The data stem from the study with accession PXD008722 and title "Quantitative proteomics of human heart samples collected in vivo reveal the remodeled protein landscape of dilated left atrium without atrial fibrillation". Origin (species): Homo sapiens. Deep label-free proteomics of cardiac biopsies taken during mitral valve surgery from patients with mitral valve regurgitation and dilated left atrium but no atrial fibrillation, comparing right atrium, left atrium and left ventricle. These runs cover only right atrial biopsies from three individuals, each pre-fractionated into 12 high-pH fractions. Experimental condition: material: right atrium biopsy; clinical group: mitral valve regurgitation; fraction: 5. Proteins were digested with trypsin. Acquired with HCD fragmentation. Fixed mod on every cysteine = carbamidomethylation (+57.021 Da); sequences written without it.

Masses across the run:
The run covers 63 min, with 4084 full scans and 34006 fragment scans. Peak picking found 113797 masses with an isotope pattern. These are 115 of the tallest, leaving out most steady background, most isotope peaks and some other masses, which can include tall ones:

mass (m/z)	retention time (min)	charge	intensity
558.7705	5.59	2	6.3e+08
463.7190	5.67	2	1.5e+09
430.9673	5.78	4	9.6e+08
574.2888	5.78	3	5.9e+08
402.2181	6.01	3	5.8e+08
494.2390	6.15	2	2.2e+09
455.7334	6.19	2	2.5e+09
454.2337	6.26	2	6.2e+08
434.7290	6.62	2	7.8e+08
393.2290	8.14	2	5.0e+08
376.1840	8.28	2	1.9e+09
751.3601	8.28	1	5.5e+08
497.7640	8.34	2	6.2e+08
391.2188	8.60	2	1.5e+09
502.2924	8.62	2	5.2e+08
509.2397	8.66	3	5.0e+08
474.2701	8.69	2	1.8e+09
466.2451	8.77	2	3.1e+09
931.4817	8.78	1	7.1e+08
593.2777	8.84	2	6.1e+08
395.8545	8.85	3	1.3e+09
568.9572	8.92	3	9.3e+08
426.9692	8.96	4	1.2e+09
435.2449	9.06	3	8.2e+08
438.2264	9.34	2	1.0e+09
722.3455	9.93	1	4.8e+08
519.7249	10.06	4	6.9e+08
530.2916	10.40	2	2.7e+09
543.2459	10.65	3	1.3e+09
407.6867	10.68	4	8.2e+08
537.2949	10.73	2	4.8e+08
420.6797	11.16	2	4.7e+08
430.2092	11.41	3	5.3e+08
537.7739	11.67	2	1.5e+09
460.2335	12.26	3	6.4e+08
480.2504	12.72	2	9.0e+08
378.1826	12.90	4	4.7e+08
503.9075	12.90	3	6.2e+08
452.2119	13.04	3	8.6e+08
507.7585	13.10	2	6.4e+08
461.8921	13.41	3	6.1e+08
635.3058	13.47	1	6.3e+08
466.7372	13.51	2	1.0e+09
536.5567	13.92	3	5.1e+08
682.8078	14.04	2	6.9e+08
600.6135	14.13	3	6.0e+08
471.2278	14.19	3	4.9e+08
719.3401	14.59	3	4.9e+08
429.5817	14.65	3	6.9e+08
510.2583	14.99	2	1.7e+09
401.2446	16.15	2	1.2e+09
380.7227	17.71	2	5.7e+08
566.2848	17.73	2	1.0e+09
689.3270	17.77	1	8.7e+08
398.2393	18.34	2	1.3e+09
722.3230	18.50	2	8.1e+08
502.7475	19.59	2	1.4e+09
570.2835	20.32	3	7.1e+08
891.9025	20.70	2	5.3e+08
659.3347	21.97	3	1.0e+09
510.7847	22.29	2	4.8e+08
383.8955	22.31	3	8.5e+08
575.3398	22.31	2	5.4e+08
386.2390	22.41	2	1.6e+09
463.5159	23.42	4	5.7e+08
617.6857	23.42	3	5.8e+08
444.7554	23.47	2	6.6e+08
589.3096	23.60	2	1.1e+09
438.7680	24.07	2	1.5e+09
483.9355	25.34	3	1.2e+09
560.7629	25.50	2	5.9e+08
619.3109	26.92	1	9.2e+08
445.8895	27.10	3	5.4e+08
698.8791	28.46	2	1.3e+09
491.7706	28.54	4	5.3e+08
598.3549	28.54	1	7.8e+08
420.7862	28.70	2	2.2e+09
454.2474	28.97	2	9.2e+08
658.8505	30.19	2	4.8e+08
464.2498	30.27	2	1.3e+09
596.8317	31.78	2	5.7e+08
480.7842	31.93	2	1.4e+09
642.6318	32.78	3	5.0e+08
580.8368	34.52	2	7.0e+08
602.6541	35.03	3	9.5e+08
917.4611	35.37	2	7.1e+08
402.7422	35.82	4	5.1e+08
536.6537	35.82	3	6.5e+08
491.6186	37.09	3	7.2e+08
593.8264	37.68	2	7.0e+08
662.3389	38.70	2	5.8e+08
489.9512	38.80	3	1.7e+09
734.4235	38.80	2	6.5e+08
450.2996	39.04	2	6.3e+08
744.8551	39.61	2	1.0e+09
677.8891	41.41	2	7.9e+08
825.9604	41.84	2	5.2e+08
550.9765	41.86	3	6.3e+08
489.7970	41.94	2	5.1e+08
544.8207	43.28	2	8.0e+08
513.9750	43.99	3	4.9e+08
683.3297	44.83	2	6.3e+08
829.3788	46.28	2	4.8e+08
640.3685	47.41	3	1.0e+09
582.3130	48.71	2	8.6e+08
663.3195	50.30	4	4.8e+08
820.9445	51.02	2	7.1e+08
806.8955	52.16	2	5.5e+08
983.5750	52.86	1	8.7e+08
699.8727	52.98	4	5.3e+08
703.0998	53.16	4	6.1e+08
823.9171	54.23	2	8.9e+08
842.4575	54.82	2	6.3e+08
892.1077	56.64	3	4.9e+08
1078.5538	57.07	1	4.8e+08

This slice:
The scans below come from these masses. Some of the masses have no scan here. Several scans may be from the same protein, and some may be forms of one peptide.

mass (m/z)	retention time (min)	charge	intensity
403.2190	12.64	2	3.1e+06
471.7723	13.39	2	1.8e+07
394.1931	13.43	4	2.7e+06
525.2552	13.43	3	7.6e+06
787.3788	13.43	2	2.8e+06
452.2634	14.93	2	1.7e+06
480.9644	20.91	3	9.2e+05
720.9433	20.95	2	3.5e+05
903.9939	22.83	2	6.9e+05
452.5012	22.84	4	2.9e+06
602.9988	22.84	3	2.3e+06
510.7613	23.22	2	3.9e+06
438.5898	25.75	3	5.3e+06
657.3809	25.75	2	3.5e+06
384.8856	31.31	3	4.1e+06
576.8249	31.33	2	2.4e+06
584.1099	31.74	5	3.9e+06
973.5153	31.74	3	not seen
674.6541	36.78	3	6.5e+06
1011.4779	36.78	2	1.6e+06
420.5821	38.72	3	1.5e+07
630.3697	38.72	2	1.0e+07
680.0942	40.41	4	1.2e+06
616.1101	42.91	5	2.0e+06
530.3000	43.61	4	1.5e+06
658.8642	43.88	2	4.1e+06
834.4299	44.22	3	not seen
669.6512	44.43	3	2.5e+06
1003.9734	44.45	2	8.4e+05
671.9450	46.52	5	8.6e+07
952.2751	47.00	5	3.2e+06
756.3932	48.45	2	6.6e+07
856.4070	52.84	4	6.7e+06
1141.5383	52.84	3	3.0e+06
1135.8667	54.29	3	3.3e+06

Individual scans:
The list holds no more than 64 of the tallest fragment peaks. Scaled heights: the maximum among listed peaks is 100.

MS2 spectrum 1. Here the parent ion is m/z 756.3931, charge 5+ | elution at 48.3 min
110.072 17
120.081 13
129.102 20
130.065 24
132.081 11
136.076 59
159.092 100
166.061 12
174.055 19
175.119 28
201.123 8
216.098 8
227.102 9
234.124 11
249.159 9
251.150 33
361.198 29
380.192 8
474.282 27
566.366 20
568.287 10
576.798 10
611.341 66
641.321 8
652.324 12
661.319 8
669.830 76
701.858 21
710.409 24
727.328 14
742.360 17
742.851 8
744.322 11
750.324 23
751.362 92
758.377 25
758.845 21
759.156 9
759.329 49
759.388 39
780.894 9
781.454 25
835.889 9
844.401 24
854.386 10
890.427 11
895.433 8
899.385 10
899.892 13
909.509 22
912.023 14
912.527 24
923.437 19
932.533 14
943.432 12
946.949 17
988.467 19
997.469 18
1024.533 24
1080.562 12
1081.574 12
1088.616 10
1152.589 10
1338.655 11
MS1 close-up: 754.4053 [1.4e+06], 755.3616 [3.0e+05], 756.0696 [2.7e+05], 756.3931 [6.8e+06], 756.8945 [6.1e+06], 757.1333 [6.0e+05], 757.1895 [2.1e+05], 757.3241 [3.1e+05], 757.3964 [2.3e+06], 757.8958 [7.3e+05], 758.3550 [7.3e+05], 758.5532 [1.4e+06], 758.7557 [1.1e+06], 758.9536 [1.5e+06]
Matched peaks: no ion series assigned
Interpretation: unassigned

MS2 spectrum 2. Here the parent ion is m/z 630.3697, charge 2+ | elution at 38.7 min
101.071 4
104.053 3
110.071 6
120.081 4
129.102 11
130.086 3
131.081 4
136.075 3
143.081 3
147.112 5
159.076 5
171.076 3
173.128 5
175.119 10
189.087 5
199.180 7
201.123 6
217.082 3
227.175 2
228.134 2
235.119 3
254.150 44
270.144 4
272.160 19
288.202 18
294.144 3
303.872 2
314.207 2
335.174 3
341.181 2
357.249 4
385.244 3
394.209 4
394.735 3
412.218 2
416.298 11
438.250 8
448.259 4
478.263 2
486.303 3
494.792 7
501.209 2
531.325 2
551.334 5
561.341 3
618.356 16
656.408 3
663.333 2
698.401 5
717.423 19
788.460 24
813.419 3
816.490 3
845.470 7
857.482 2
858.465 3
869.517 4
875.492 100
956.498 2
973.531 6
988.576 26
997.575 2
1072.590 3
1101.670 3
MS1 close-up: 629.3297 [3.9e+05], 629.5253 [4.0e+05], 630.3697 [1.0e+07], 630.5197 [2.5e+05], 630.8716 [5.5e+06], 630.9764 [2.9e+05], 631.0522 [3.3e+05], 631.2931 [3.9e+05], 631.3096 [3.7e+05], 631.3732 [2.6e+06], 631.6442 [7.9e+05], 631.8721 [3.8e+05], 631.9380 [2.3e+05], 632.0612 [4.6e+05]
Matched peaks:
  175.12 y1
  288.20 y2
  416.30 y3
  531.33 y4
  618.36 y5
  717.42 y6
  788.46 y7
  394.74 y7++
  875.49 y8
  438.25 y8++
  988.58 y9
  494.79 y9++
  1101.67 y10
  551.33 y10++
  159.08 b2
  272.16 b3
  385.24 b4
  857.48 y8-H2O
  858.47 y8-NH3
  254.15 b3-H2O
  131.08 a2
  357.25 a4
  173.13 int. SL-CO
  199.18 int. LI-CO
  201.12 int. SL
  227.18 int. LI
  314.21 int. SLI
Interpretation: ASLISAVSDKLR [almost certain, 99%]
Source protein: Tumor susceptibility gene 101 protein (TSG101, Q99816)

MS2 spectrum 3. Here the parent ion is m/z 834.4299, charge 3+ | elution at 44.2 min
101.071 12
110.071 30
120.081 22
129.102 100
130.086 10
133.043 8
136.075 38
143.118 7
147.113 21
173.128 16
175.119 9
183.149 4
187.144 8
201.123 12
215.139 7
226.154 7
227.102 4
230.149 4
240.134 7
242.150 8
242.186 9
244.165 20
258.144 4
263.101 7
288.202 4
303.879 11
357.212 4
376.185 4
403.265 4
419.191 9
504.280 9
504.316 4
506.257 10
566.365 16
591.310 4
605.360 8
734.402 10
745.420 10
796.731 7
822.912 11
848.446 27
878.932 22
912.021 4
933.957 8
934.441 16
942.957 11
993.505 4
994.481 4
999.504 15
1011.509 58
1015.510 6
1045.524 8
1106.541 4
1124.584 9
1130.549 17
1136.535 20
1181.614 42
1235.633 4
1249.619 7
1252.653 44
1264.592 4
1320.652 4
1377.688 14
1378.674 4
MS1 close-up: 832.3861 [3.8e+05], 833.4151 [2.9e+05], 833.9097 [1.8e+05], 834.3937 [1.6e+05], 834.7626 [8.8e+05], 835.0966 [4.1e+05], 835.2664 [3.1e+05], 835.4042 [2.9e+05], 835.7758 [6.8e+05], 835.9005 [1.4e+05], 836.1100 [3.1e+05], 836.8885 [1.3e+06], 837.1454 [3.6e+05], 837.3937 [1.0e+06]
Matched peaks:
  147.11 y1
  403.27 y3
  504.32 y4
  605.36 y5
  734.40 y6
  848.45 y7
  1011.51 y8
  506.26 y8++
  1124.58 y9
  1181.61 y10
  591.31 y10++
  1252.65 y11
  878.93 y16++
  942.96 y17++
  1130.55 y20++
  796.73 y21+++
  242.19 b2
  357.21 b3
  504.28 b4
  745.42 b6
  1136.54 b10
  1249.62 b11
  1320.65 b12
  1377.69 b13
  129.10 y1-H2O
  130.09 y1-NH3
  258.14 y2-NH3
  993.51 y8-H2O
  994.48 y8-NH3
  1235.63 y11-NH3
  933.96 y17-H2O++
  934.44 y17-NH3++
  230.15 int. TK
  242.15 int. LQ
  263.10 int. DF
  376.19 int. DFL
  101.07 Imm-Q
  120.08 Imm-F
  133.04 Imm-C(cam)
  136.08 Imm-Y
Interpretation: IKDFLQGSSCIAGIYNETTKQK [almost certain, 99%]
Source protein: Desmoplakin (DSP, P15924)

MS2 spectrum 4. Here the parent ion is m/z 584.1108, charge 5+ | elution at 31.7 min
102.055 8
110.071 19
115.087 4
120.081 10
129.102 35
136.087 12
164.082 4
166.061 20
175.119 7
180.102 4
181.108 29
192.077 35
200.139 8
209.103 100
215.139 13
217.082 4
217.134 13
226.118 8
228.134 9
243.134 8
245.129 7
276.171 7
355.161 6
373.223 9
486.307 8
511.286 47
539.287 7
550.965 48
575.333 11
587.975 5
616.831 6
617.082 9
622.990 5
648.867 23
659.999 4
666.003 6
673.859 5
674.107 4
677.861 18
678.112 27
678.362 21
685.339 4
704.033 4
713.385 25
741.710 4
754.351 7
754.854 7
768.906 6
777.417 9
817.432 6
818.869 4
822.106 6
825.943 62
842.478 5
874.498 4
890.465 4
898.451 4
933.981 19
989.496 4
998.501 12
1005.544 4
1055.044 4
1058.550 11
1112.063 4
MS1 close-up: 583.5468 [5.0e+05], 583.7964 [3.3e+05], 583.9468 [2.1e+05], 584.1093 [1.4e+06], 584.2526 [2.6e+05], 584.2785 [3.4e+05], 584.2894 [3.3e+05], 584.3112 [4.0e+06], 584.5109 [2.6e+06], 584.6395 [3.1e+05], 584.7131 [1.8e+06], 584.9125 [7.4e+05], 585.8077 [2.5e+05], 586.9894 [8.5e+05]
Matched peaks:
  175.12 y1
  511.29 y9++
  575.33 y10++
  648.87 y11++
  713.39 y12++
  777.42 y13++
  825.94 y14++
  550.97 y14+++
  890.47 y15++
  933.98 y16++
  622.99 y16+++
  998.50 y17++
  666.00 y17+++
  1055.04 y18++
  1112.06 y19++
  741.71 y19+++
  822.11 y21+++
  209.10 b2
  768.91 y13-NH3++
  817.43 y14-NH3++
  989.50 y17-H2O++
  181.11 a2
  200.14 int. IN-CO
  215.14 int. LE-CO
  217.08 int. ES
  217.13 int. PF-CO
  226.12 int. PQ
  228.13 int. IN
  243.13 int. LE
  245.13 int. PF
  276.17 int. FK
  355.16 int. EPQ
  373.22 int. PFK
  486.31 int. PFKI
  102.06 Imm-E
  110.07 Imm-H
  120.08 Imm-F
Interpretation: AHPFKINLESEPQEFKPIGTAHNRR [almost certain, 99%]
Source protein: Isoform 2 of PDZ and LIM domain protein 3 (PDLIM3, Q53GG5-2) (or a close relative)

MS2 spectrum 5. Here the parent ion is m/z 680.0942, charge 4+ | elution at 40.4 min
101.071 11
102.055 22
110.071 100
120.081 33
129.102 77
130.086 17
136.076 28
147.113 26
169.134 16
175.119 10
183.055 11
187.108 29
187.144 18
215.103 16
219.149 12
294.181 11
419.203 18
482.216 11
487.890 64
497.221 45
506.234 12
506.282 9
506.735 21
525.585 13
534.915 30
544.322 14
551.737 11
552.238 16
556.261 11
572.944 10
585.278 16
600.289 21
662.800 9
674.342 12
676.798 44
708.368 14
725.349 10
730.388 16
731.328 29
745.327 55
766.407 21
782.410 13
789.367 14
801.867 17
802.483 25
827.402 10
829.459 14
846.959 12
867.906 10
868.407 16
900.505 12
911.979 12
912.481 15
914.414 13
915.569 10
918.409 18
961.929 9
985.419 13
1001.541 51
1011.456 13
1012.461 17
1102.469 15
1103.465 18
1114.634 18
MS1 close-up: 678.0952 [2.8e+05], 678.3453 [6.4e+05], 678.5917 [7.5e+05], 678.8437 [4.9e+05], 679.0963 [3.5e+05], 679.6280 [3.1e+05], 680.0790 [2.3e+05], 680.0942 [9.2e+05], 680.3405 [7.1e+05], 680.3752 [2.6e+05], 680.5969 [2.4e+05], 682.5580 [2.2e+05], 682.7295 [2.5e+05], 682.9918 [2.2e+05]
Matched peaks:
  147.11 y1
  294.18 y2
  544.32 y4
  730.39 y6
  829.46 y7
  1001.54 y9
  1114.63 y10
  419.20 b3
  556.26 b4
  676.80 b11++
  745.33 b12++
  497.22 b12+++
  801.87 b13++
  534.92 b13+++
  129.10 y1-H2O
  130.09 y1-NH3
  101.07 Imm-Q
  110.07 Imm-H
  120.08 Imm-F
Interpretation: RFDHMQQHSGQHLITAVADHLFK selected as M+1 [almost certain, 99%]
Source protein: Alanyl-tRNA editing protein Aarsd1 (AARSD1, Q9BTE6)

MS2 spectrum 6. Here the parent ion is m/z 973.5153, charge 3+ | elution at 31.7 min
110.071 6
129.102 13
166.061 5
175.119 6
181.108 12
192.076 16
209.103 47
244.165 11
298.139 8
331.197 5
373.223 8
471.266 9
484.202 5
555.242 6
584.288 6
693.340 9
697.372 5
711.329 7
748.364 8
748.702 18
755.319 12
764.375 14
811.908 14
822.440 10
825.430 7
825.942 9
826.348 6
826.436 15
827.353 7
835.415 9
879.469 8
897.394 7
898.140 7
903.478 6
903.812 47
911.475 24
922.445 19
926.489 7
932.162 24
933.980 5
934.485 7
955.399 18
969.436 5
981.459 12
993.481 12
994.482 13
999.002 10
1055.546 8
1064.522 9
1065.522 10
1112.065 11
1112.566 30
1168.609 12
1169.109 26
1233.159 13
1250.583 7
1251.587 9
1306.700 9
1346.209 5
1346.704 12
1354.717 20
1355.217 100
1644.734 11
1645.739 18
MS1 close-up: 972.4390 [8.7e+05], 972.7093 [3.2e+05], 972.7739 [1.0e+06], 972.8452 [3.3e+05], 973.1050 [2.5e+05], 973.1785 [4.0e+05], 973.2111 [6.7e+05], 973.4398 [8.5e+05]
Matched peaks:
  175.12 y1
  825.94 y14++
  933.98 y16++
  1112.07 y19++
  1168.61 y20++
  1354.72 y23++
  903.48 y23+++
  209.10 b2
  1346.21 y23-NH3++
  181.11 a2
  110.07 Imm-H
  826.44 y14++ isotope
  903.81 y23+++ isotope
  934.49 y16++ isotope
  1112.57 y19++ isotope
  1169.11 y20++ isotope
  1346.70 y23-NH3++ isotope
  1355.22 y23++ isotope
Interpretation: AHPFKINLESEPQEFKPIGTAHNRR selected as M+2 [highly likely, 85%]
Source protein: Isoform 2 of PDZ and LIM domain protein 3 (PDLIM3, Q53GG5-2) (or a close relative)

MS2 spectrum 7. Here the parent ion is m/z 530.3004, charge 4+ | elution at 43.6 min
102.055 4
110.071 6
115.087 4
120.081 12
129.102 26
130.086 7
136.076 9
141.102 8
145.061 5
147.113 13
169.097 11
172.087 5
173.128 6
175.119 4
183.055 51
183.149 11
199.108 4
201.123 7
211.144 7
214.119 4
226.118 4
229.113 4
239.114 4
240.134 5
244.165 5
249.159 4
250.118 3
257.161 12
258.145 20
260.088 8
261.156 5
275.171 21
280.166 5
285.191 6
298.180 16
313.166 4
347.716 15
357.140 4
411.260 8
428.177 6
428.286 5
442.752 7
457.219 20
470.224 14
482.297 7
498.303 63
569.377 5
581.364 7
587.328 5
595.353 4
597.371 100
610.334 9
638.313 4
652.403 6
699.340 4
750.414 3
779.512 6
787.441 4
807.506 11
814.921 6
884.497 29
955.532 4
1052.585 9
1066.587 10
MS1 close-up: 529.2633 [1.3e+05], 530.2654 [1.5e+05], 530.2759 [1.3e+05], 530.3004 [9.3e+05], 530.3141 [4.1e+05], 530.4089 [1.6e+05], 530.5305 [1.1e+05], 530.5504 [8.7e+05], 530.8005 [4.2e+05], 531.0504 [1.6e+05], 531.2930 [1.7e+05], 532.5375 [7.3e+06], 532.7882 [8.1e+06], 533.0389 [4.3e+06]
Matched peaks: no ion series assigned
Interpretation: no peptide assigned

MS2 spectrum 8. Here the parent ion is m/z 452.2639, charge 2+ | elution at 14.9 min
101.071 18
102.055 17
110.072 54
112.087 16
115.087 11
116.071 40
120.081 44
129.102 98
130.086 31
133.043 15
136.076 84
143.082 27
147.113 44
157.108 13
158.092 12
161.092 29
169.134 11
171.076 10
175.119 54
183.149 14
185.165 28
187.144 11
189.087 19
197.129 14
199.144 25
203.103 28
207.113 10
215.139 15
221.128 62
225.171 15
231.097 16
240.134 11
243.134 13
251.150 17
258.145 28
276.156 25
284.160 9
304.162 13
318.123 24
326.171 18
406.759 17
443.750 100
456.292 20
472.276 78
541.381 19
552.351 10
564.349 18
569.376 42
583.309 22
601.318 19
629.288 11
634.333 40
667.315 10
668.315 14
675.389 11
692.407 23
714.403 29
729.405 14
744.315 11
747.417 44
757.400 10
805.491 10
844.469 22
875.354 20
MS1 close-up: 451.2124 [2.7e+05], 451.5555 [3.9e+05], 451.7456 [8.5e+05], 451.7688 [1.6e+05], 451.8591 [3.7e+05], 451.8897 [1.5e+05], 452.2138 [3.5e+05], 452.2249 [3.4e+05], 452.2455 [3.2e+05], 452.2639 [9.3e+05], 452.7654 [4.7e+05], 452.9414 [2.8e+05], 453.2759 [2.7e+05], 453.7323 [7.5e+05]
Matched peaks:
  175.12 y1
  634.33 y5
  747.42 y6
  456.29 b4
  569.38 b5
  729.41 b6
  157.11 y1-H2O
  158.09 y1-NH3
  318.12 y2-NH3
  552.35 b5-NH3
  541.38 a5
  443.75 prec-NH3++
  112.09 Imm-R-NH3
  133.04 Imm-C(cam)
Interpretation: RISVICR [almost certain, 99%]
Source protein: Alpha-ketoglutarate-dependent dioxygenase alkB homolog 7, mitochondrial (ALKBH7, Q9BT30)

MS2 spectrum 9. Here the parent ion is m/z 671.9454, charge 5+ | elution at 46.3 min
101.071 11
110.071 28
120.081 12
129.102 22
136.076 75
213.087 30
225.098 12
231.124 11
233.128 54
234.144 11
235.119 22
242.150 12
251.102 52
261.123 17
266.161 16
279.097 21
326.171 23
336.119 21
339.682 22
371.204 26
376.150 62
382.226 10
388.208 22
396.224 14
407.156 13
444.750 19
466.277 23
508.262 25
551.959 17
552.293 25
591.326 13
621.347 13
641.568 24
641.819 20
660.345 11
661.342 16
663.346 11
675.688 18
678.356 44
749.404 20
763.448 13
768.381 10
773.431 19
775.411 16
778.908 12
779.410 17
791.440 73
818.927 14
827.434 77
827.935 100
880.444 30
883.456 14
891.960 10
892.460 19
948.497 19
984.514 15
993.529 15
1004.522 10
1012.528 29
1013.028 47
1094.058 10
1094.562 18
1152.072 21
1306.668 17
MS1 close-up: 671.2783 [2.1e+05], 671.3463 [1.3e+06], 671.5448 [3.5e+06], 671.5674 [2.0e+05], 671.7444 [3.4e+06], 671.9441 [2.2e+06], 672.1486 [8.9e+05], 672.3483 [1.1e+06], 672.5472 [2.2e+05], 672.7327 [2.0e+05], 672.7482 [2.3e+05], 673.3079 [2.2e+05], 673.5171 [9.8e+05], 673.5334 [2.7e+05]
Matched peaks: no ion series assigned
Interpretation: no peptide assigned

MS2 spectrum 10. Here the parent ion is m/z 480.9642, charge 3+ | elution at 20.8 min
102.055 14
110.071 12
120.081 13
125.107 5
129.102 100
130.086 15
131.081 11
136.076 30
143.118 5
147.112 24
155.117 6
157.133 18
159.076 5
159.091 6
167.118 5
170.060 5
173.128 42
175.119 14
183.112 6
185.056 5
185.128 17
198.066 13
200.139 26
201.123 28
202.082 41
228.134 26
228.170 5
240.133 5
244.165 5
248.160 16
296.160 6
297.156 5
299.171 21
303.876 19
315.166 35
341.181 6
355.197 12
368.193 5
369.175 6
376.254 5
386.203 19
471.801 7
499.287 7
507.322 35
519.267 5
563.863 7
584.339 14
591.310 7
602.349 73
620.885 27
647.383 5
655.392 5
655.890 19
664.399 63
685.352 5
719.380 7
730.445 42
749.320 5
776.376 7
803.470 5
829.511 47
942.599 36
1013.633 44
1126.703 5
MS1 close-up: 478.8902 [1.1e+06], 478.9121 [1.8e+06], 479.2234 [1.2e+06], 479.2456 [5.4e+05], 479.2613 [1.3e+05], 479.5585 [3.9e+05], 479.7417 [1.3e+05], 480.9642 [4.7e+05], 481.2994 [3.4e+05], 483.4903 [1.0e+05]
Matched peaks:
  147.11 y1
  248.16 y2
  376.25 y3
  602.35 y5
  730.45 y6
  829.51 y7
  942.60 y8
  471.80 y8++
  1013.63 y9
  507.32 y9++
  563.86 y10++
  620.89 y11++
  664.40 y12++
  201.12 b2
  315.17 b3
  499.29 b5
  129.10 y1-H2O
  130.09 y1-NH3
  584.34 y5-H2O
  655.39 y12-H2O++
  655.89 y12-NH3++
  183.11 b2-H2O
  297.16 b3-H2O
  173.13 a2
  157.13 int. LA-CO
  185.13 int. LA
  200.14 int. NL-CO
  202.08 int. SN
  228.13 int. NL
  228.17 int. VK
  299.17 int. NLA
  355.20 int. KPE
  386.20 int. SNLA
  102.06 Imm-E
Interpretation: LSNLALVKPEKTK [almost certain, 99%]
Source protein: Programmed cell death protein 5 (PDCD5, O14737)

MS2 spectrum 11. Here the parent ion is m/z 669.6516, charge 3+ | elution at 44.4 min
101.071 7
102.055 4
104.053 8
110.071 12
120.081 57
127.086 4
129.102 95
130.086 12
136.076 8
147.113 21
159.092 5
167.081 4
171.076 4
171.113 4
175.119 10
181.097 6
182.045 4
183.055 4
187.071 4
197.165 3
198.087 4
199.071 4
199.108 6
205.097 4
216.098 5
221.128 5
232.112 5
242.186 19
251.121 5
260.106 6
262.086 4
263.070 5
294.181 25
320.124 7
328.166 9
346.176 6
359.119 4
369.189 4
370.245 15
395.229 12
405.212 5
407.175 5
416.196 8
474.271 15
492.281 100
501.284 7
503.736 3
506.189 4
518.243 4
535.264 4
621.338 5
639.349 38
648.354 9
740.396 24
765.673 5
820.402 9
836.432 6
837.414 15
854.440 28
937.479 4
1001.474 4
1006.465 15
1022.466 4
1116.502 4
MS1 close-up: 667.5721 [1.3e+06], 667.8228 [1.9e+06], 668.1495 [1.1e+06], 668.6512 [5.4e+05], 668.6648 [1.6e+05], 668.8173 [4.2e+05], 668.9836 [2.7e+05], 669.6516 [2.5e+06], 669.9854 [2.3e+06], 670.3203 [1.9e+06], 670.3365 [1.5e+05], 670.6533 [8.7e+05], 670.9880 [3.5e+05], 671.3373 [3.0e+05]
Matched peaks:
  147.11 y1
  294.18 y2
  395.23 y3
  492.28 y4
  639.35 y5
  740.40 y6
  854.44 y7
  1001.47 y8
  1116.50 y9
  242.19 b2
  370.25 b3
  501.28 b4
  648.35 b5
  820.40 b7
  1006.47 b9
  503.74 b9++
  129.10 y1-H2O
  130.09 y1-NH3
  474.27 y4-H2O
  621.34 y5-H2O
  836.43 y7-H2O
  837.41 y7-NH3
  937.48 y8-CH4SO
  171.11 int. PT-CO
  181.10 int. PT-H2O
  187.07 int. N[Deamidated]A
  198.09 int. NT-H2O
  199.11 int. PT
  205.10 int. FG
  216.10 int. NT
  232.11 int. QM-CO
  260.11 int. QM
  262.09 int. M[Oxidation]N
  263.07 int. DM[Oxidation]
  320.12 int. FGN[Deamidated]
  328.17 int. TFP-H2O
  346.18 int. TFP
  359.12 int. GN[Deamidated]AD
  407.18 int. QMF
  101.07 Imm-Q
  104.05 Imm-M
  120.08 Imm-F
Interpretation: LKQMFGN[Deamidated]ADM[Oxidation]NTFPTFK [almost certain, 98%]
Source protein: ATP synthase peripheral stalk subunit F6, mitochondrial (ATP5PF, P18859)

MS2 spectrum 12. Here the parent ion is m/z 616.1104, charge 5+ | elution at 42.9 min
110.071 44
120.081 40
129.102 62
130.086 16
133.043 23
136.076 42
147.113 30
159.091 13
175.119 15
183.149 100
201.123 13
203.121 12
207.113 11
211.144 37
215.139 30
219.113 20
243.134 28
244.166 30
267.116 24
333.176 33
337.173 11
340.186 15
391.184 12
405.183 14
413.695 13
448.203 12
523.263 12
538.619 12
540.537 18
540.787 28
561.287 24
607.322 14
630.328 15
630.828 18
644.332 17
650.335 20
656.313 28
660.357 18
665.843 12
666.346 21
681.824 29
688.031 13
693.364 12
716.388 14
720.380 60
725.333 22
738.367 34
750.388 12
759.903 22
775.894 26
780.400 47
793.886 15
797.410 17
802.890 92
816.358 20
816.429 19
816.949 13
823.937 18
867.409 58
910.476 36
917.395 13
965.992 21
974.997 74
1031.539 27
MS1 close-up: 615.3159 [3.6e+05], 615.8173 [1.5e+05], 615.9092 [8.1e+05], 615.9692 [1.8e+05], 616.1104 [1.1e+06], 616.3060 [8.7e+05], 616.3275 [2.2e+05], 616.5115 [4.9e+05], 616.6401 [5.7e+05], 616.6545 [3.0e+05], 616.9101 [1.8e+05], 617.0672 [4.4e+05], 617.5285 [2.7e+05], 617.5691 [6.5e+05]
Matched peaks:
  147.11 y1
  333.18 y3
  448.20 y4
  561.29 y5
  660.36 y6
  797.41 y7
  716.39 y12++
  759.90 y13++
  910.48 y16++
  607.32 y16+++
  975.00 y17++
  650.34 y17+++
  1031.54 y18++
  688.03 y18+++
  720.38 y19+++
  656.31 b6
  917.40 b8
  129.10 y1-H2O
  130.09 y1-NH3
  965.99 y17-H2O++
  340.19 int. PIE
  110.07 Imm-H
  120.08 Imm-F
  133.04 Imm-C(cam)
Interpretation: VAHSFNCTPIEGMLSHQLKQHVIDGEK selected as M+1 [almost certain, 99%]
Source protein: Proliferation-associated protein 2G4 (PA2G4, Q9UQ80)

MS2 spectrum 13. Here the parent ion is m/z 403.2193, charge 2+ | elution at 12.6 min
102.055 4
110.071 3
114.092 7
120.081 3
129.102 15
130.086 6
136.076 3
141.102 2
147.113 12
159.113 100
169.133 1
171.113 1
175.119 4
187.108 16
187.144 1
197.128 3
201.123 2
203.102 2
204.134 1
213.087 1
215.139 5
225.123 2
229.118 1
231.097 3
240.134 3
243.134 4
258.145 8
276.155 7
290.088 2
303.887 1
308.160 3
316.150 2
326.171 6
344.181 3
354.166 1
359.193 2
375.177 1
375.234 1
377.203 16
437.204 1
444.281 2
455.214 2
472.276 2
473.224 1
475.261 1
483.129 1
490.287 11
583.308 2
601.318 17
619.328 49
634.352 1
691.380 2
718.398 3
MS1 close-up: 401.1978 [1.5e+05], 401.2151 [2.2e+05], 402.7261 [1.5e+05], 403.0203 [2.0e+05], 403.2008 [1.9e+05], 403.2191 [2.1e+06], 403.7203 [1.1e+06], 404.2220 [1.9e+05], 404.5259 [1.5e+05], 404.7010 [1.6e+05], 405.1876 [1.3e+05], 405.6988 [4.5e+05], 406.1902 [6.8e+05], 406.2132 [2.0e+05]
Matched peaks:
  147.11 y1
  490.29 y4
  619.33 y5
  718.40 y6
  187.11 b2
  316.15 b3
  129.10 y1-H2O
  130.09 y1-NH3
  472.28 y4-H2O
  601.32 y5-H2O
  159.11 a2
  187.14 int. TL-CO
  197.13 int. TL-H2O
  201.12 int. VE-CO
  203.10 int. ET-CO
  213.09 int. ET-H2O
  215.14 int. TL
  229.12 int. VE
  231.10 int. ET
  326.17 int. ETL-H2O
  344.18 int. ETL
  473.22 int. EETL
  102.06 Imm-E
Interpretation: SVEETLK [about even, 60%]
Source protein: Centromere-associated protein E (CENPE, Q02224), if the peptide is right

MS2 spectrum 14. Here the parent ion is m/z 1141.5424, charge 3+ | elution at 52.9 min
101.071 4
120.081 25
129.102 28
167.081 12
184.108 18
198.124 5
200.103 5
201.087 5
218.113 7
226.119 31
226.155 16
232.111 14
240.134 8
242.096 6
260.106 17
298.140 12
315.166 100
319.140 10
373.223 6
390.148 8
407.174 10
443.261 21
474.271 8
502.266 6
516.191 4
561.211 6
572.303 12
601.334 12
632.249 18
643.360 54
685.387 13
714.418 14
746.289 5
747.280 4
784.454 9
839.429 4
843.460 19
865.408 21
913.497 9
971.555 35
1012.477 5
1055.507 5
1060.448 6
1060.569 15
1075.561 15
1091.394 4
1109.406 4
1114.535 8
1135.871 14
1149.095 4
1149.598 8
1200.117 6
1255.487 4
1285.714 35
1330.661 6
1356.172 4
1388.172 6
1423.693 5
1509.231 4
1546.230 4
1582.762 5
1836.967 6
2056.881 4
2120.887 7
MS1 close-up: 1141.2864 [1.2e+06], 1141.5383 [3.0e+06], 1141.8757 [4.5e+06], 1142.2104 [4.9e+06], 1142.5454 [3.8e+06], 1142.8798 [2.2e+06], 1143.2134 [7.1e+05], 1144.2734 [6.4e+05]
Matched peaks:
  218.11 y2
  315.17 y3
  443.26 y4
  572.30 y5
  685.39 y6
  784.45 y7
  913.50 y8
  1060.57 y9
  1285.71 y11
  643.36 y11++
  1075.56 y18++
  1149.10 y19++
  260.11 b2
  407.17 b3
  200.10 y2-H2O
  201.09 y2-NH3
  298.14 y3-NH3
  242.10 b2-H2O
  390.15 b3-NH3
  561.21 b5-NH3
  632.25 b6-NH3
  746.29 b7-H2O
  747.28 b7-NH3
  1109.41 b10-NH3
  1255.49 b11-H2O
  2120.89 b18-NH3
  1060.45 b18-H2O++
  101.07 a1
  232.11 a2
  1135.87 prec-NH3+++
  198.12 int. PQ-CO
  226.12 int. PQ
  226.16 int. PK
  319.14 int. FGN
  373.22 int. PKF
  474.27 int. PTFK
  502.27 int. PKFE
  601.33 int. PKFEV
  714.42 int. PKFEVI
  120.08 Imm-F
  1149.60 y19++ isotope
Interpretation: QMFGNADM[Oxidation]NTFPTFKFEDPKFEVIEKPQA [highly likely, 90%]
Source protein: ATP synthase peripheral stalk subunit F6, mitochondrial (ATP5PF, P18859)

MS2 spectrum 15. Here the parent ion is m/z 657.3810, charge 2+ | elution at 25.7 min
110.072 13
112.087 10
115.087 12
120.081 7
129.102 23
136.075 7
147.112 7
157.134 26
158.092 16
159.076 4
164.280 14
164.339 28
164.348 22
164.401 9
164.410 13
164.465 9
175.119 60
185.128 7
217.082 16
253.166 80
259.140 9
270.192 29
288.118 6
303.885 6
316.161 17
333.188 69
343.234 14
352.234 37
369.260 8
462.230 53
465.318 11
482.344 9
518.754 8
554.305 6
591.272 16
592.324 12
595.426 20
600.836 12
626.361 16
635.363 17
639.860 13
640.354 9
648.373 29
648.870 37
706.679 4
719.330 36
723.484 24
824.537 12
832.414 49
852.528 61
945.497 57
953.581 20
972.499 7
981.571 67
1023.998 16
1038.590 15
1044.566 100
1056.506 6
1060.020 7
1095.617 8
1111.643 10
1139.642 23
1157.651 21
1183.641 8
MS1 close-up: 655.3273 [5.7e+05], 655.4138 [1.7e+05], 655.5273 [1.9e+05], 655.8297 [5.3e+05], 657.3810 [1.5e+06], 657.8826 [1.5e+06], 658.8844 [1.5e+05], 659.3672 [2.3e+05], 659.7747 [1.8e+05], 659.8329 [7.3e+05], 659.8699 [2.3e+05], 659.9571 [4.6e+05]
Matched peaks:
  175.12 y1
  333.19 y3
  462.23 y4
  591.27 y5
  719.33 y6
  832.41 y7
  945.50 y8
  1044.57 y9
  600.84 y10++
  270.19 b2
  369.26 b3
  482.34 b4
  595.43 b5
  723.48 b6
  852.53 b7
  981.57 b8
  1038.59 b9
  1139.64 b10
  158.09 y1-NH3
  259.14 y2-NH3
  316.16 y3-NH3
  1183.64 y10-NH3
  592.32 y10-NH3++
  253.17 b2-NH3
  352.23 b3-NH3
  465.32 b4-NH3
  824.54 a7
  953.58 a8
  1111.64 a10
  648.37 prec-H2O++
  648.87 prec-NH3++
  159.08 int. GT
  288.12 int. EGT
  112.09 Imm-R-NH3
Interpretation: LRVLLQEEGTR [almost certain, 99%]
Source protein: Desmoplakin (DSP, P15924)

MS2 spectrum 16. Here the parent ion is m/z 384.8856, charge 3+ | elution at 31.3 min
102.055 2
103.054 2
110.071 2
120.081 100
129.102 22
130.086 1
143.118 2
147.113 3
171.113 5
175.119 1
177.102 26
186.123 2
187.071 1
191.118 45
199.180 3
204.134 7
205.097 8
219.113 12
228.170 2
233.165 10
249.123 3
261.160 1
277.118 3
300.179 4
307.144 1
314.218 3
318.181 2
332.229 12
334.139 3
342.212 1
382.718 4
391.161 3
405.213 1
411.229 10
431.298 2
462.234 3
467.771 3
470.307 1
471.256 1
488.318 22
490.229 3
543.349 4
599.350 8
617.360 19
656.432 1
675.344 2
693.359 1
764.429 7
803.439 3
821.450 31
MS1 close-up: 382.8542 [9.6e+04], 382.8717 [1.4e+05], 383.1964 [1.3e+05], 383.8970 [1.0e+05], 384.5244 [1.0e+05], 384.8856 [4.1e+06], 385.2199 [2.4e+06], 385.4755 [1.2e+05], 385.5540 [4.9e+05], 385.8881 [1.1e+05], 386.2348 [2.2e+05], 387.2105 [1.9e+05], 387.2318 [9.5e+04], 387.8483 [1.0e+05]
Matched peaks:
  147.11 y1
  204.13 y2
  332.23 y3
  431.30 y4
  488.32 y5
  617.36 y6
  764.43 y7
  382.72 y7++
  821.45 y8
  411.23 y8++
  467.77 y9++
  219.11 b2
  129.10 y1-H2O
  130.09 y1-NH3
  186.12 y2-H2O
  314.22 y3-H2O
  599.35 y6-H2O
  300.18 y6-H2O++
  803.44 y8-H2O
  191.12 a2
  143.12 int. IG-CO
  171.11 int. IG
  177.10 int. GF-CO
  187.07 int. EG
  205.10 int. GF
  228.17 int. VK
  233.17 int. FI-CO
  249.12 int. FE-CO
  261.16 int. FI
  277.12 int. FE
  318.18 int. FIG
  334.14 int. GFE
  342.21 int. GVKG
  391.16 int. GFEG
  102.06 Imm-E
  120.08 Imm-F
Interpretation: AFIGFEGVKGK [almost certain, 99%]
Source protein: Desmoplakin (DSP, P15924)

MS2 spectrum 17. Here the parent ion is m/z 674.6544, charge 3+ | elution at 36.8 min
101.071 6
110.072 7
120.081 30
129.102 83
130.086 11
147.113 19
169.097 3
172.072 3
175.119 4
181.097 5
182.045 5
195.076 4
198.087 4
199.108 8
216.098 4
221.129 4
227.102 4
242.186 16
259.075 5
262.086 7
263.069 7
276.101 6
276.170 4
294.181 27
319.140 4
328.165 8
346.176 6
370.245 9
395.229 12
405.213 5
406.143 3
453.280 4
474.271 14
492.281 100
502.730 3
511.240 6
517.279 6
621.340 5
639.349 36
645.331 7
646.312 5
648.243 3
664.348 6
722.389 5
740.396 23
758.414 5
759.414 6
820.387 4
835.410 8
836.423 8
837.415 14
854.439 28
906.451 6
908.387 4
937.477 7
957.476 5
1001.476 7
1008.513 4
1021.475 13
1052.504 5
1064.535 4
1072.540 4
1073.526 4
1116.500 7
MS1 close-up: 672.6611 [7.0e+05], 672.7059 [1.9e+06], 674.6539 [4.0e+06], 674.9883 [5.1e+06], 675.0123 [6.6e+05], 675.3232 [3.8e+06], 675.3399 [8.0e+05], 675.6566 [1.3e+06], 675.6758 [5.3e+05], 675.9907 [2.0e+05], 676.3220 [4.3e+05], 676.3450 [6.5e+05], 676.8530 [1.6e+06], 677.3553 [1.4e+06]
Relative to scan 11, the neutral mass is about 15.01 Da heavier. Recurring here: scan 11's y2, y3, y4, y5, y6, y7, y8 and y9. Moved by the same mass, divided by the ion's charge: that scan's b7 to 835.41, b9 to 1021.48, b9++ to 511.24.
Matched peaks:
  147.11 y1
  294.18 y2
  395.23 y3
  492.28 y4
  639.35 y5
  740.40 y6
  854.44 y7
  1001.48 y8
  1116.50 y9
  242.19 b2
  370.25 b3
  517.28 b4
  664.35 b5
  835.41 b7
  906.45 b8
  1021.48 b9
  511.24 b9++
  129.10 y1-H2O
  130.09 y1-NH3
  276.17 y2-H2O
  474.27 y4-H2O
  621.34 y5-H2O
  722.39 y6-H2O
  836.42 y7-H2O
  837.42 y7-NH3
  937.48 y8-CH4SO
  1052.50 y9-CH4SO
  453.28 b4-CH4SO
  957.48 b9-CH4SO
  502.73 b9-NH3++
  172.07 int. GN
  181.10 int. PT-H2O
  198.09 int. NT-H2O
  199.11 int. PT
  216.10 int. NT
  262.09 int. M[Oxidation]N
  263.07 int. DM[Oxidation]
  276.10 int. QM[Oxidation]
  319.14 int. FGN
  328.17 int. TFP-H2O
  346.18 int. TFP
  101.07 Imm-Q
  120.08 Imm-F
Interpretation: LKQM[Oxidation]FGNADM[Oxidation]NTFPTFK [almost certain, 99%]
Source protein: ATP synthase peripheral stalk subunit F6, mitochondrial (ATP5PF, P18859)

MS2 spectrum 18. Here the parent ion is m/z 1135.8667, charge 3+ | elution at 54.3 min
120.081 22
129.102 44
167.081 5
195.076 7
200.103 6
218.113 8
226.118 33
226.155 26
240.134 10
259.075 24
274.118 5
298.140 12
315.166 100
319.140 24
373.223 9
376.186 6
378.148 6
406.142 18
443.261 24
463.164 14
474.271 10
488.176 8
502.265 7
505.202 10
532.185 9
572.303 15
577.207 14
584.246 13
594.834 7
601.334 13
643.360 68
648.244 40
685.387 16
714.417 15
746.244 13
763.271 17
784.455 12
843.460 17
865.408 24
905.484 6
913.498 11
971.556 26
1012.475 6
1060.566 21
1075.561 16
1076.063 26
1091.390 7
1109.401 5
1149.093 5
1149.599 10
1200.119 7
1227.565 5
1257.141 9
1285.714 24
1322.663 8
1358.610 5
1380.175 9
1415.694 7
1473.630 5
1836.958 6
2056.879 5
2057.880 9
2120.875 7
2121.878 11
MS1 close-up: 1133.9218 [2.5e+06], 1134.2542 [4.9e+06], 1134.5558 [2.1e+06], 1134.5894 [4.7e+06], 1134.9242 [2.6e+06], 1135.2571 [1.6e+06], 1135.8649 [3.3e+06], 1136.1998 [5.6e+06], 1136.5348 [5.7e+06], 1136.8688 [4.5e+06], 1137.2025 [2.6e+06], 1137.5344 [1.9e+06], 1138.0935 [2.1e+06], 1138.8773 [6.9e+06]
Relative to scan 14, this peptide measures about 17.03 Da lighter. The peaks in common include scan 14's y6, y7, y8, y9, y11, y11++, y18++ and y19++.
Matched peaks:
  218.11 y2
  315.17 y3
  443.26 y4
  572.30 y5
  685.39 y6
  784.46 y7
  913.50 y8
  1060.57 y9
  594.83 y10++
  1285.71 y11
  643.36 y11++
  1075.56 y18++
  1149.09 y19++
  259.08 b2
  406.14 b3
  463.16 b4
  577.21 b5
  648.24 b6
  763.27 b7
  1109.40 b10
  2120.88 b18
  200.10 y2-H2O
  298.14 y3-NH3
  195.08 b2-CH4SO
  584.25 b6-CH4SO
  746.24 b7-NH3
  1091.39 b10-H2O
  2056.88 b18-CH4SO
  378.15 a3
  226.12 int. PQ
  226.16 int. PK
  319.14 int. FGN
  373.22 int. PKF
  376.19 int. FEV
  474.27 int. PTFK
  502.27 int. PKFE
  601.33 int. PKFEV
  714.42 int. PKFEVI
  120.08 Imm-F
  1076.06 y18++ isotope
  1149.60 y19++ isotope
  2057.88 b18-CH4SO isotope
  2121.88 b18 isotope
Interpretation: [Gln->pyro-Glu]-QM[Oxidation]FGNADMNTFPTFKFEDPKFEVIEKPQA [almost certain, 99%]
Source protein: ATP synthase peripheral stalk subunit F6, mitochondrial (ATP5PF, P18859)

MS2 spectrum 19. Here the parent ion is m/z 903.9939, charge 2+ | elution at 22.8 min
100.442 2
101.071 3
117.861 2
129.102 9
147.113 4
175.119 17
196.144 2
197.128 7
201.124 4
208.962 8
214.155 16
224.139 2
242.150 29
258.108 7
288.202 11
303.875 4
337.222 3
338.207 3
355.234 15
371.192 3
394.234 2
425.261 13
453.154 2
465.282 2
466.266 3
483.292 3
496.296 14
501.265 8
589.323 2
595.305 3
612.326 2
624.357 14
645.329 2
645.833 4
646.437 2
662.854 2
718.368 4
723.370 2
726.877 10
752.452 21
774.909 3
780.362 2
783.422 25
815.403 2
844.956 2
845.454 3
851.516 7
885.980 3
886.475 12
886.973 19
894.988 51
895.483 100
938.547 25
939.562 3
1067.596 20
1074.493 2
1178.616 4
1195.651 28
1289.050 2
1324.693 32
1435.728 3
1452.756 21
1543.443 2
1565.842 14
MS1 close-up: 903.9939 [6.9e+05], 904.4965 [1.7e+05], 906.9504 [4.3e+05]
Matched peaks:
  175.12 y1
  288.20 y2
  425.26 y3
  496.30 y4
  624.36 y5
  752.45 y6
  851.52 y7
  938.55 y8
  1067.60 y9
  1195.65 y10
  1324.69 y11
  662.85 y11++
  1452.76 y12
  726.88 y12++
  1565.84 y13
  783.42 y13++
  242.15 b2
  355.23 b3
  483.29 b4
  1178.62 y10-NH3
  589.32 y10-H2O++
  1435.73 y12-NH3
  718.37 y12-NH3++
  774.91 y13-NH3++
  224.14 b2-H2O
  337.22 b3-H2O
  338.21 b3-NH3
  465.28 b4-H2O
  466.27 b4-NH3
  595.31 b5-NH3
  723.37 b6-NH3
  101.07 a1
  214.16 a2
  894.99 prec-H2O++
  895.48 prec-NH3++
  258.11 int. QE
  371.19 int. LQE
Interpretation: QLLQEQESVKQAHLR [almost certain, 99%]
Source protein: Desmoplakin (DSP, P15924)

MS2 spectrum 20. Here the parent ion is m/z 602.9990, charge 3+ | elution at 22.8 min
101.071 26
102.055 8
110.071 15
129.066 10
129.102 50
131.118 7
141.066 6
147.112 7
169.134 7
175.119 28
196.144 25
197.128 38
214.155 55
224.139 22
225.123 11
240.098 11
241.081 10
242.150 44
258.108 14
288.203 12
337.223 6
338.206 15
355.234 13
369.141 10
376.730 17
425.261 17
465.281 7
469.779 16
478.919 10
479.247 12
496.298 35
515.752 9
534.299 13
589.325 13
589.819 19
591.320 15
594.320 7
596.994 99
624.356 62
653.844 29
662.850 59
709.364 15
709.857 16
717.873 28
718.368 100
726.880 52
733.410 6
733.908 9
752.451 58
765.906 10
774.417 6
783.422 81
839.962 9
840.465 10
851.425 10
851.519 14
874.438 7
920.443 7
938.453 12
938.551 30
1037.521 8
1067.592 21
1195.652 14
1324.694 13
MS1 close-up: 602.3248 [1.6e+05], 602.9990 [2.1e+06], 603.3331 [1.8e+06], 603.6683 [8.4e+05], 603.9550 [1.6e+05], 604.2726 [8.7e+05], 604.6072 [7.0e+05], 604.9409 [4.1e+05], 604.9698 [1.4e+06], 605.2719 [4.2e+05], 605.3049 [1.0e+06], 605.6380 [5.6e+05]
Same neutral mass as scan 19, in a different charge state and at about the same time. Recurring here: that scan's y7, y8, y9, y10, y11, y11++, y12++ and y13++.
Matched peaks:
  175.12 y1
  288.20 y2
  425.26 y3
  496.30 y4
  624.36 y5
  752.45 y6
  376.73 y6++
  851.52 y7
  938.55 y8
  469.78 y8++
  1067.59 y9
  534.30 y9++
  1195.65 y10
  1324.69 y11
  662.85 y11++
  726.88 y12++
  783.42 y13++
  839.96 y14++
  242.15 b2
  355.23 b3
  589.33 y10-H2O++
  589.82 y10-NH3++
  653.84 y11-H2O++
  717.87 y12-H2O++
  718.37 y12-NH3++
  774.42 y13-H2O++
  224.14 b2-H2O
  225.12 b2-NH3
  337.22 b3-H2O
  338.21 b3-NH3
  465.28 b4-H2O
  594.32 b5-H2O
  851.43 b7-H2O
  938.45 b8-H2O
  1037.52 b9-H2O
  101.07 a1
  214.16 a2
  596.99 prec-H2O+++
  240.10 int. QE-H2O
  258.11 int. QE
  102.06 Imm-E
  110.07 Imm-H
  840.47 y14++ isotope
Interpretation: QLLQEQESVKQAHLR [almost certain, 99%]
Source protein: Desmoplakin (DSP, P15924)

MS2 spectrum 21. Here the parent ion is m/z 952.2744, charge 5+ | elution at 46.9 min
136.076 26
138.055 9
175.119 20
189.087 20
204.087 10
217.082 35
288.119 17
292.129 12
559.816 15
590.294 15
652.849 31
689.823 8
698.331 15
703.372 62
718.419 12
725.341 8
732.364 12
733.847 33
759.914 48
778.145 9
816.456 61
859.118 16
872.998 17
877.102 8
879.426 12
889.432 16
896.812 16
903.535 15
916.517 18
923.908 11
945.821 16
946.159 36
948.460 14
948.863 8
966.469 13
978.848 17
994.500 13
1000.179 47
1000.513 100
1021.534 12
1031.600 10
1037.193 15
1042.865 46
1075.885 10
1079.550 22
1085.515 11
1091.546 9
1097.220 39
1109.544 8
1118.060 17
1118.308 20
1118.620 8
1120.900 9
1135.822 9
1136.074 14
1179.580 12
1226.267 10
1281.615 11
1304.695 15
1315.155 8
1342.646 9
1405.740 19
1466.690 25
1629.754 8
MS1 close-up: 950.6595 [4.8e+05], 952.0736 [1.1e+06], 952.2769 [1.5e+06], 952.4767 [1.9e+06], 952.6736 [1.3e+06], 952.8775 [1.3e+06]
Matched peaks: no ion series assigned
Interpretation: none found

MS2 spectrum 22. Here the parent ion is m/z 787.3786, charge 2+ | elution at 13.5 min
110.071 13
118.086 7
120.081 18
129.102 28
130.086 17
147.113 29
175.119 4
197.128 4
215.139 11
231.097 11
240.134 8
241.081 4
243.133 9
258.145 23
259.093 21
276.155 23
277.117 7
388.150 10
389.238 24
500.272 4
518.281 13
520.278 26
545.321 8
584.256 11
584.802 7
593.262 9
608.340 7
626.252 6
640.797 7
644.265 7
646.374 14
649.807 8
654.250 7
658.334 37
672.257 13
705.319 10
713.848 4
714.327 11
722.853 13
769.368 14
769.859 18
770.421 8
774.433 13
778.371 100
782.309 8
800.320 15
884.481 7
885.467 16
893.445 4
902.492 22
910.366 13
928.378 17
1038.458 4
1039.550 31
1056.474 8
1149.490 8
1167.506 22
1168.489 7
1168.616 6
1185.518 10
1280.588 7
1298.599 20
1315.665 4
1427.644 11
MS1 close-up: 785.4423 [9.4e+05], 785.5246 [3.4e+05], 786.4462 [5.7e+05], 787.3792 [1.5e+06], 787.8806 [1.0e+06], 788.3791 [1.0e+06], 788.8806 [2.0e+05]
Matched peaks:
  147.11 y1
  276.16 y2
  389.24 y3
  518.28 y4
  646.37 y5
  774.43 y6
  902.49 y7
  1039.55 y8
  520.28 y8++
  584.80 y9++
  1315.67 y10
  658.33 y10++
  722.85 y11++
  259.09 b2
  672.26 b5
  800.32 b6
  928.38 b7
  1056.47 b8
  1185.52 b9
  593.26 b9++
  1298.60 b10
  649.81 b10++
  1427.64 b11
  714.33 b11++
  129.10 y1-H2O
  130.09 y1-NH3
  258.15 y2-H2O
  500.27 y4-H2O
  884.48 y7-H2O
  885.47 y7-NH3
  713.85 y11-H2O++
  241.08 b2-H2O
  388.15 b3-H2O
  654.25 b5-H2O
  782.31 b6-H2O
  910.37 b7-H2O
  1038.46 b8-H2O
  1167.51 b9-H2O
  1168.49 b9-NH3
  584.26 b9-H2O++
  1280.59 b10-H2O
  640.80 b10-H2O++
  705.32 b11-H2O++
  231.10 a2
  644.27 a5
  778.37 prec-H2O++
  215.14 int. EL-CO
  243.13 int. EL
  277.12 int. EF
  110.07 Imm-H
  120.08 Imm-F
Interpretation: EEFEHQQKELEK [almost certain, 99%]
Source protein: Heat shock cognate 71 kDa protein (HSPA8, P11142)

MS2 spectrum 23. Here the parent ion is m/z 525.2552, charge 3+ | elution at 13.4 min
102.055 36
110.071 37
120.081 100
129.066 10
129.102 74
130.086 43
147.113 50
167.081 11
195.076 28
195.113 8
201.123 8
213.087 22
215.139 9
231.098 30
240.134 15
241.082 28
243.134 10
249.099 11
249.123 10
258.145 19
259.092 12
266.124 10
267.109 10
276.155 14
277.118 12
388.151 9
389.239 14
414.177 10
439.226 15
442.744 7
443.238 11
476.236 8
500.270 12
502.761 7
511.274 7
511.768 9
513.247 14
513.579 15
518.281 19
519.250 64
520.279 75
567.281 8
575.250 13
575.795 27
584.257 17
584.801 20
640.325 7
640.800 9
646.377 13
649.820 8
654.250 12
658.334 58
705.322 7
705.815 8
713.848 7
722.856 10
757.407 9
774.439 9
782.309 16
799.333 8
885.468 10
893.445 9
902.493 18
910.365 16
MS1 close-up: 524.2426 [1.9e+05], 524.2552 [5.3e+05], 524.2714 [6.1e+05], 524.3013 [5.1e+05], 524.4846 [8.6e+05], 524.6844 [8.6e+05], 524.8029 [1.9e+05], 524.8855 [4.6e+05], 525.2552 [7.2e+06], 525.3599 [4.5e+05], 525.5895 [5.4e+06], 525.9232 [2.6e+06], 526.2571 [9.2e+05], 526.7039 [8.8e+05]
The same neutral mass as scan 22, at another charge and at about the same time. Shared peaks include scan 22's y4, y5, y6, y7, y8++, y9++, y10++ and y11++.
Matched peaks:
  147.11 y1
  276.16 y2
  389.24 y3
  518.28 y4
  646.38 y5
  774.44 y6
  902.49 y7
  520.28 y8++
  584.80 y9++
  658.33 y10++
  439.23 y10+++
  722.86 y11++
  259.09 b2
  129.10 y1-H2O
  130.09 y1-NH3
  258.15 y2-H2O
  500.27 y4-H2O
  757.41 y6-NH3
  885.47 y7-NH3
  442.74 y7-H2O++
  443.24 y7-NH3++
  511.27 y8-H2O++
  511.77 y8-NH3++
  575.80 y9-H2O++
  649.82 y10-NH3++
  713.85 y11-H2O++
  241.08 b2-H2O
  388.15 b3-H2O
  654.25 b5-H2O
  782.31 b6-H2O
  910.37 b7-H2O
  584.26 b9-H2O++
  640.80 b10-H2O++
  705.32 b11-H2O++
  705.82 b11-NH3++
  102.06 a1
  231.10 a2
  519.25 prec-H2O+++
  215.14 int. EL-CO
  243.13 int. EL
  249.10 int. EH-H2O
  249.12 int. EF-CO
  266.12 int. HQ
  267.11 int. EH
  277.12 int. EF
  414.18 int. FEH
  110.07 Imm-H
  120.08 Imm-F
Interpretation: EEFEHQQKELEK [almost certain, 99%]
Source protein: Heat shock cognate 71 kDa protein (HSPA8, P11142)

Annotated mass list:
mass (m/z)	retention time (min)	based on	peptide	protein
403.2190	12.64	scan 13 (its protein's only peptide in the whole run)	SVEETLK (uncertain)	CENPE, if the peptide is right (rests on one peptide)
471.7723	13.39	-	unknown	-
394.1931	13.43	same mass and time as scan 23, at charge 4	EEFEHQQKELEK	HSPA8
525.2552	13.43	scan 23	EEFEHQQKELEK	HSPA8
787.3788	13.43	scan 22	EEFEHQQKELEK	HSPA8
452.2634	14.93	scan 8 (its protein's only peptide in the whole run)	RISVICR	ALKBH7 (rests on one peptide)
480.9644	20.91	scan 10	LSNLALVKPEKTK	PDCD5
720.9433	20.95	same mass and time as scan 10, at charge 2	LSNLALVKPEKTK	PDCD5
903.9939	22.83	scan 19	QLLQEQESVKQAHLR	DSP
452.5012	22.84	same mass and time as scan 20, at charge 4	QLLQEQESVKQAHLR	DSP
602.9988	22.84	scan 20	QLLQEQESVKQAHLR	DSP
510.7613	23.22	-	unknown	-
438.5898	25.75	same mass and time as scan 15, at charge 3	LRVLLQEEGTR	DSP
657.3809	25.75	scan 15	LRVLLQEEGTR	DSP
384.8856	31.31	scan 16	AFIGFEGVKGK	DSP
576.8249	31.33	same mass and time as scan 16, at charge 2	AFIGFEGVKGK	DSP
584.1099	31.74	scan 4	AHPFKINLESEPQEFKPIGTAHNRR	PDLIM3 (or a close relative)
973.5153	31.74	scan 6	AHPFKINLESEPQEFKPIGTAHNRR selected as M+2	PDLIM3 (or a close relative)
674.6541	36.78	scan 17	LKQM[Oxidation]FGNADM[Oxidation]NTFPTFK	ATP5PF
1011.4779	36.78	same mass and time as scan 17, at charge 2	LKQM[Oxidation]FGNADM[Oxidation]NTFPTFK	ATP5PF
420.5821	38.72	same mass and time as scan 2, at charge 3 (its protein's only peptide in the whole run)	ASLISAVSDKLR	TSG101 (rests on one peptide)
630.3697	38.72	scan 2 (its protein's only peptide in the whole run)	ASLISAVSDKLR	TSG101 (rests on one peptide)
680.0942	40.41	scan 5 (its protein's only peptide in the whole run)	RFDHMQQHSGQHLITAVADHLFK selected as M+1	AARSD1 (rests on one peptide)
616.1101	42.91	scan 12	VAHSFNCTPIEGMLSHQLKQHVIDGEK selected as M+1	PA2G4
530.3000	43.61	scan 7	unknown	-
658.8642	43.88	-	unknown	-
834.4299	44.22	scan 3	IKDFLQGSSCIAGIYNETTKQK	DSP
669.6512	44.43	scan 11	LKQMFGN[Deamidated]ADM[Oxidation]NTFPTFK	ATP5PF
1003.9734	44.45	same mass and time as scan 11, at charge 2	LKQMFGN[Deamidated]ADM[Oxidation]NTFPTFK	ATP5PF
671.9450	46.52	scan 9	unknown	-
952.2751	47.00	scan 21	unknown	-
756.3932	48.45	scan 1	unknown	-
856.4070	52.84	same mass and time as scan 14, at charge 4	QMFGNADM[Oxidation]NTFPTFKFEDPKFEVIEKPQA	ATP5PF
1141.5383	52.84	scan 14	QMFGNADM[Oxidation]NTFPTFKFEDPKFEVIEKPQA	ATP5PF
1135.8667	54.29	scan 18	[Gln->pyro-Glu]-QM[Oxidation]FGNADMNTFPTFKFEDPKFEVIEKPQA	ATP5PF

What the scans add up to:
- Scans 3, 15, 16, 19 and 20: 4 peptides of Desmoplakin (DSP, P15924). These scans cover residues 1174-1184, 1667-1681, 2250-2271 and 2694-2704 of its 2871 residues.
- Scans 11, 14, 17 and 18: 2 peptides of ATP synthase peripheral stalk subunit F6, mitochondrial (ATP5PF, P18859). These scans cover residues 78-108 of its 108 residues.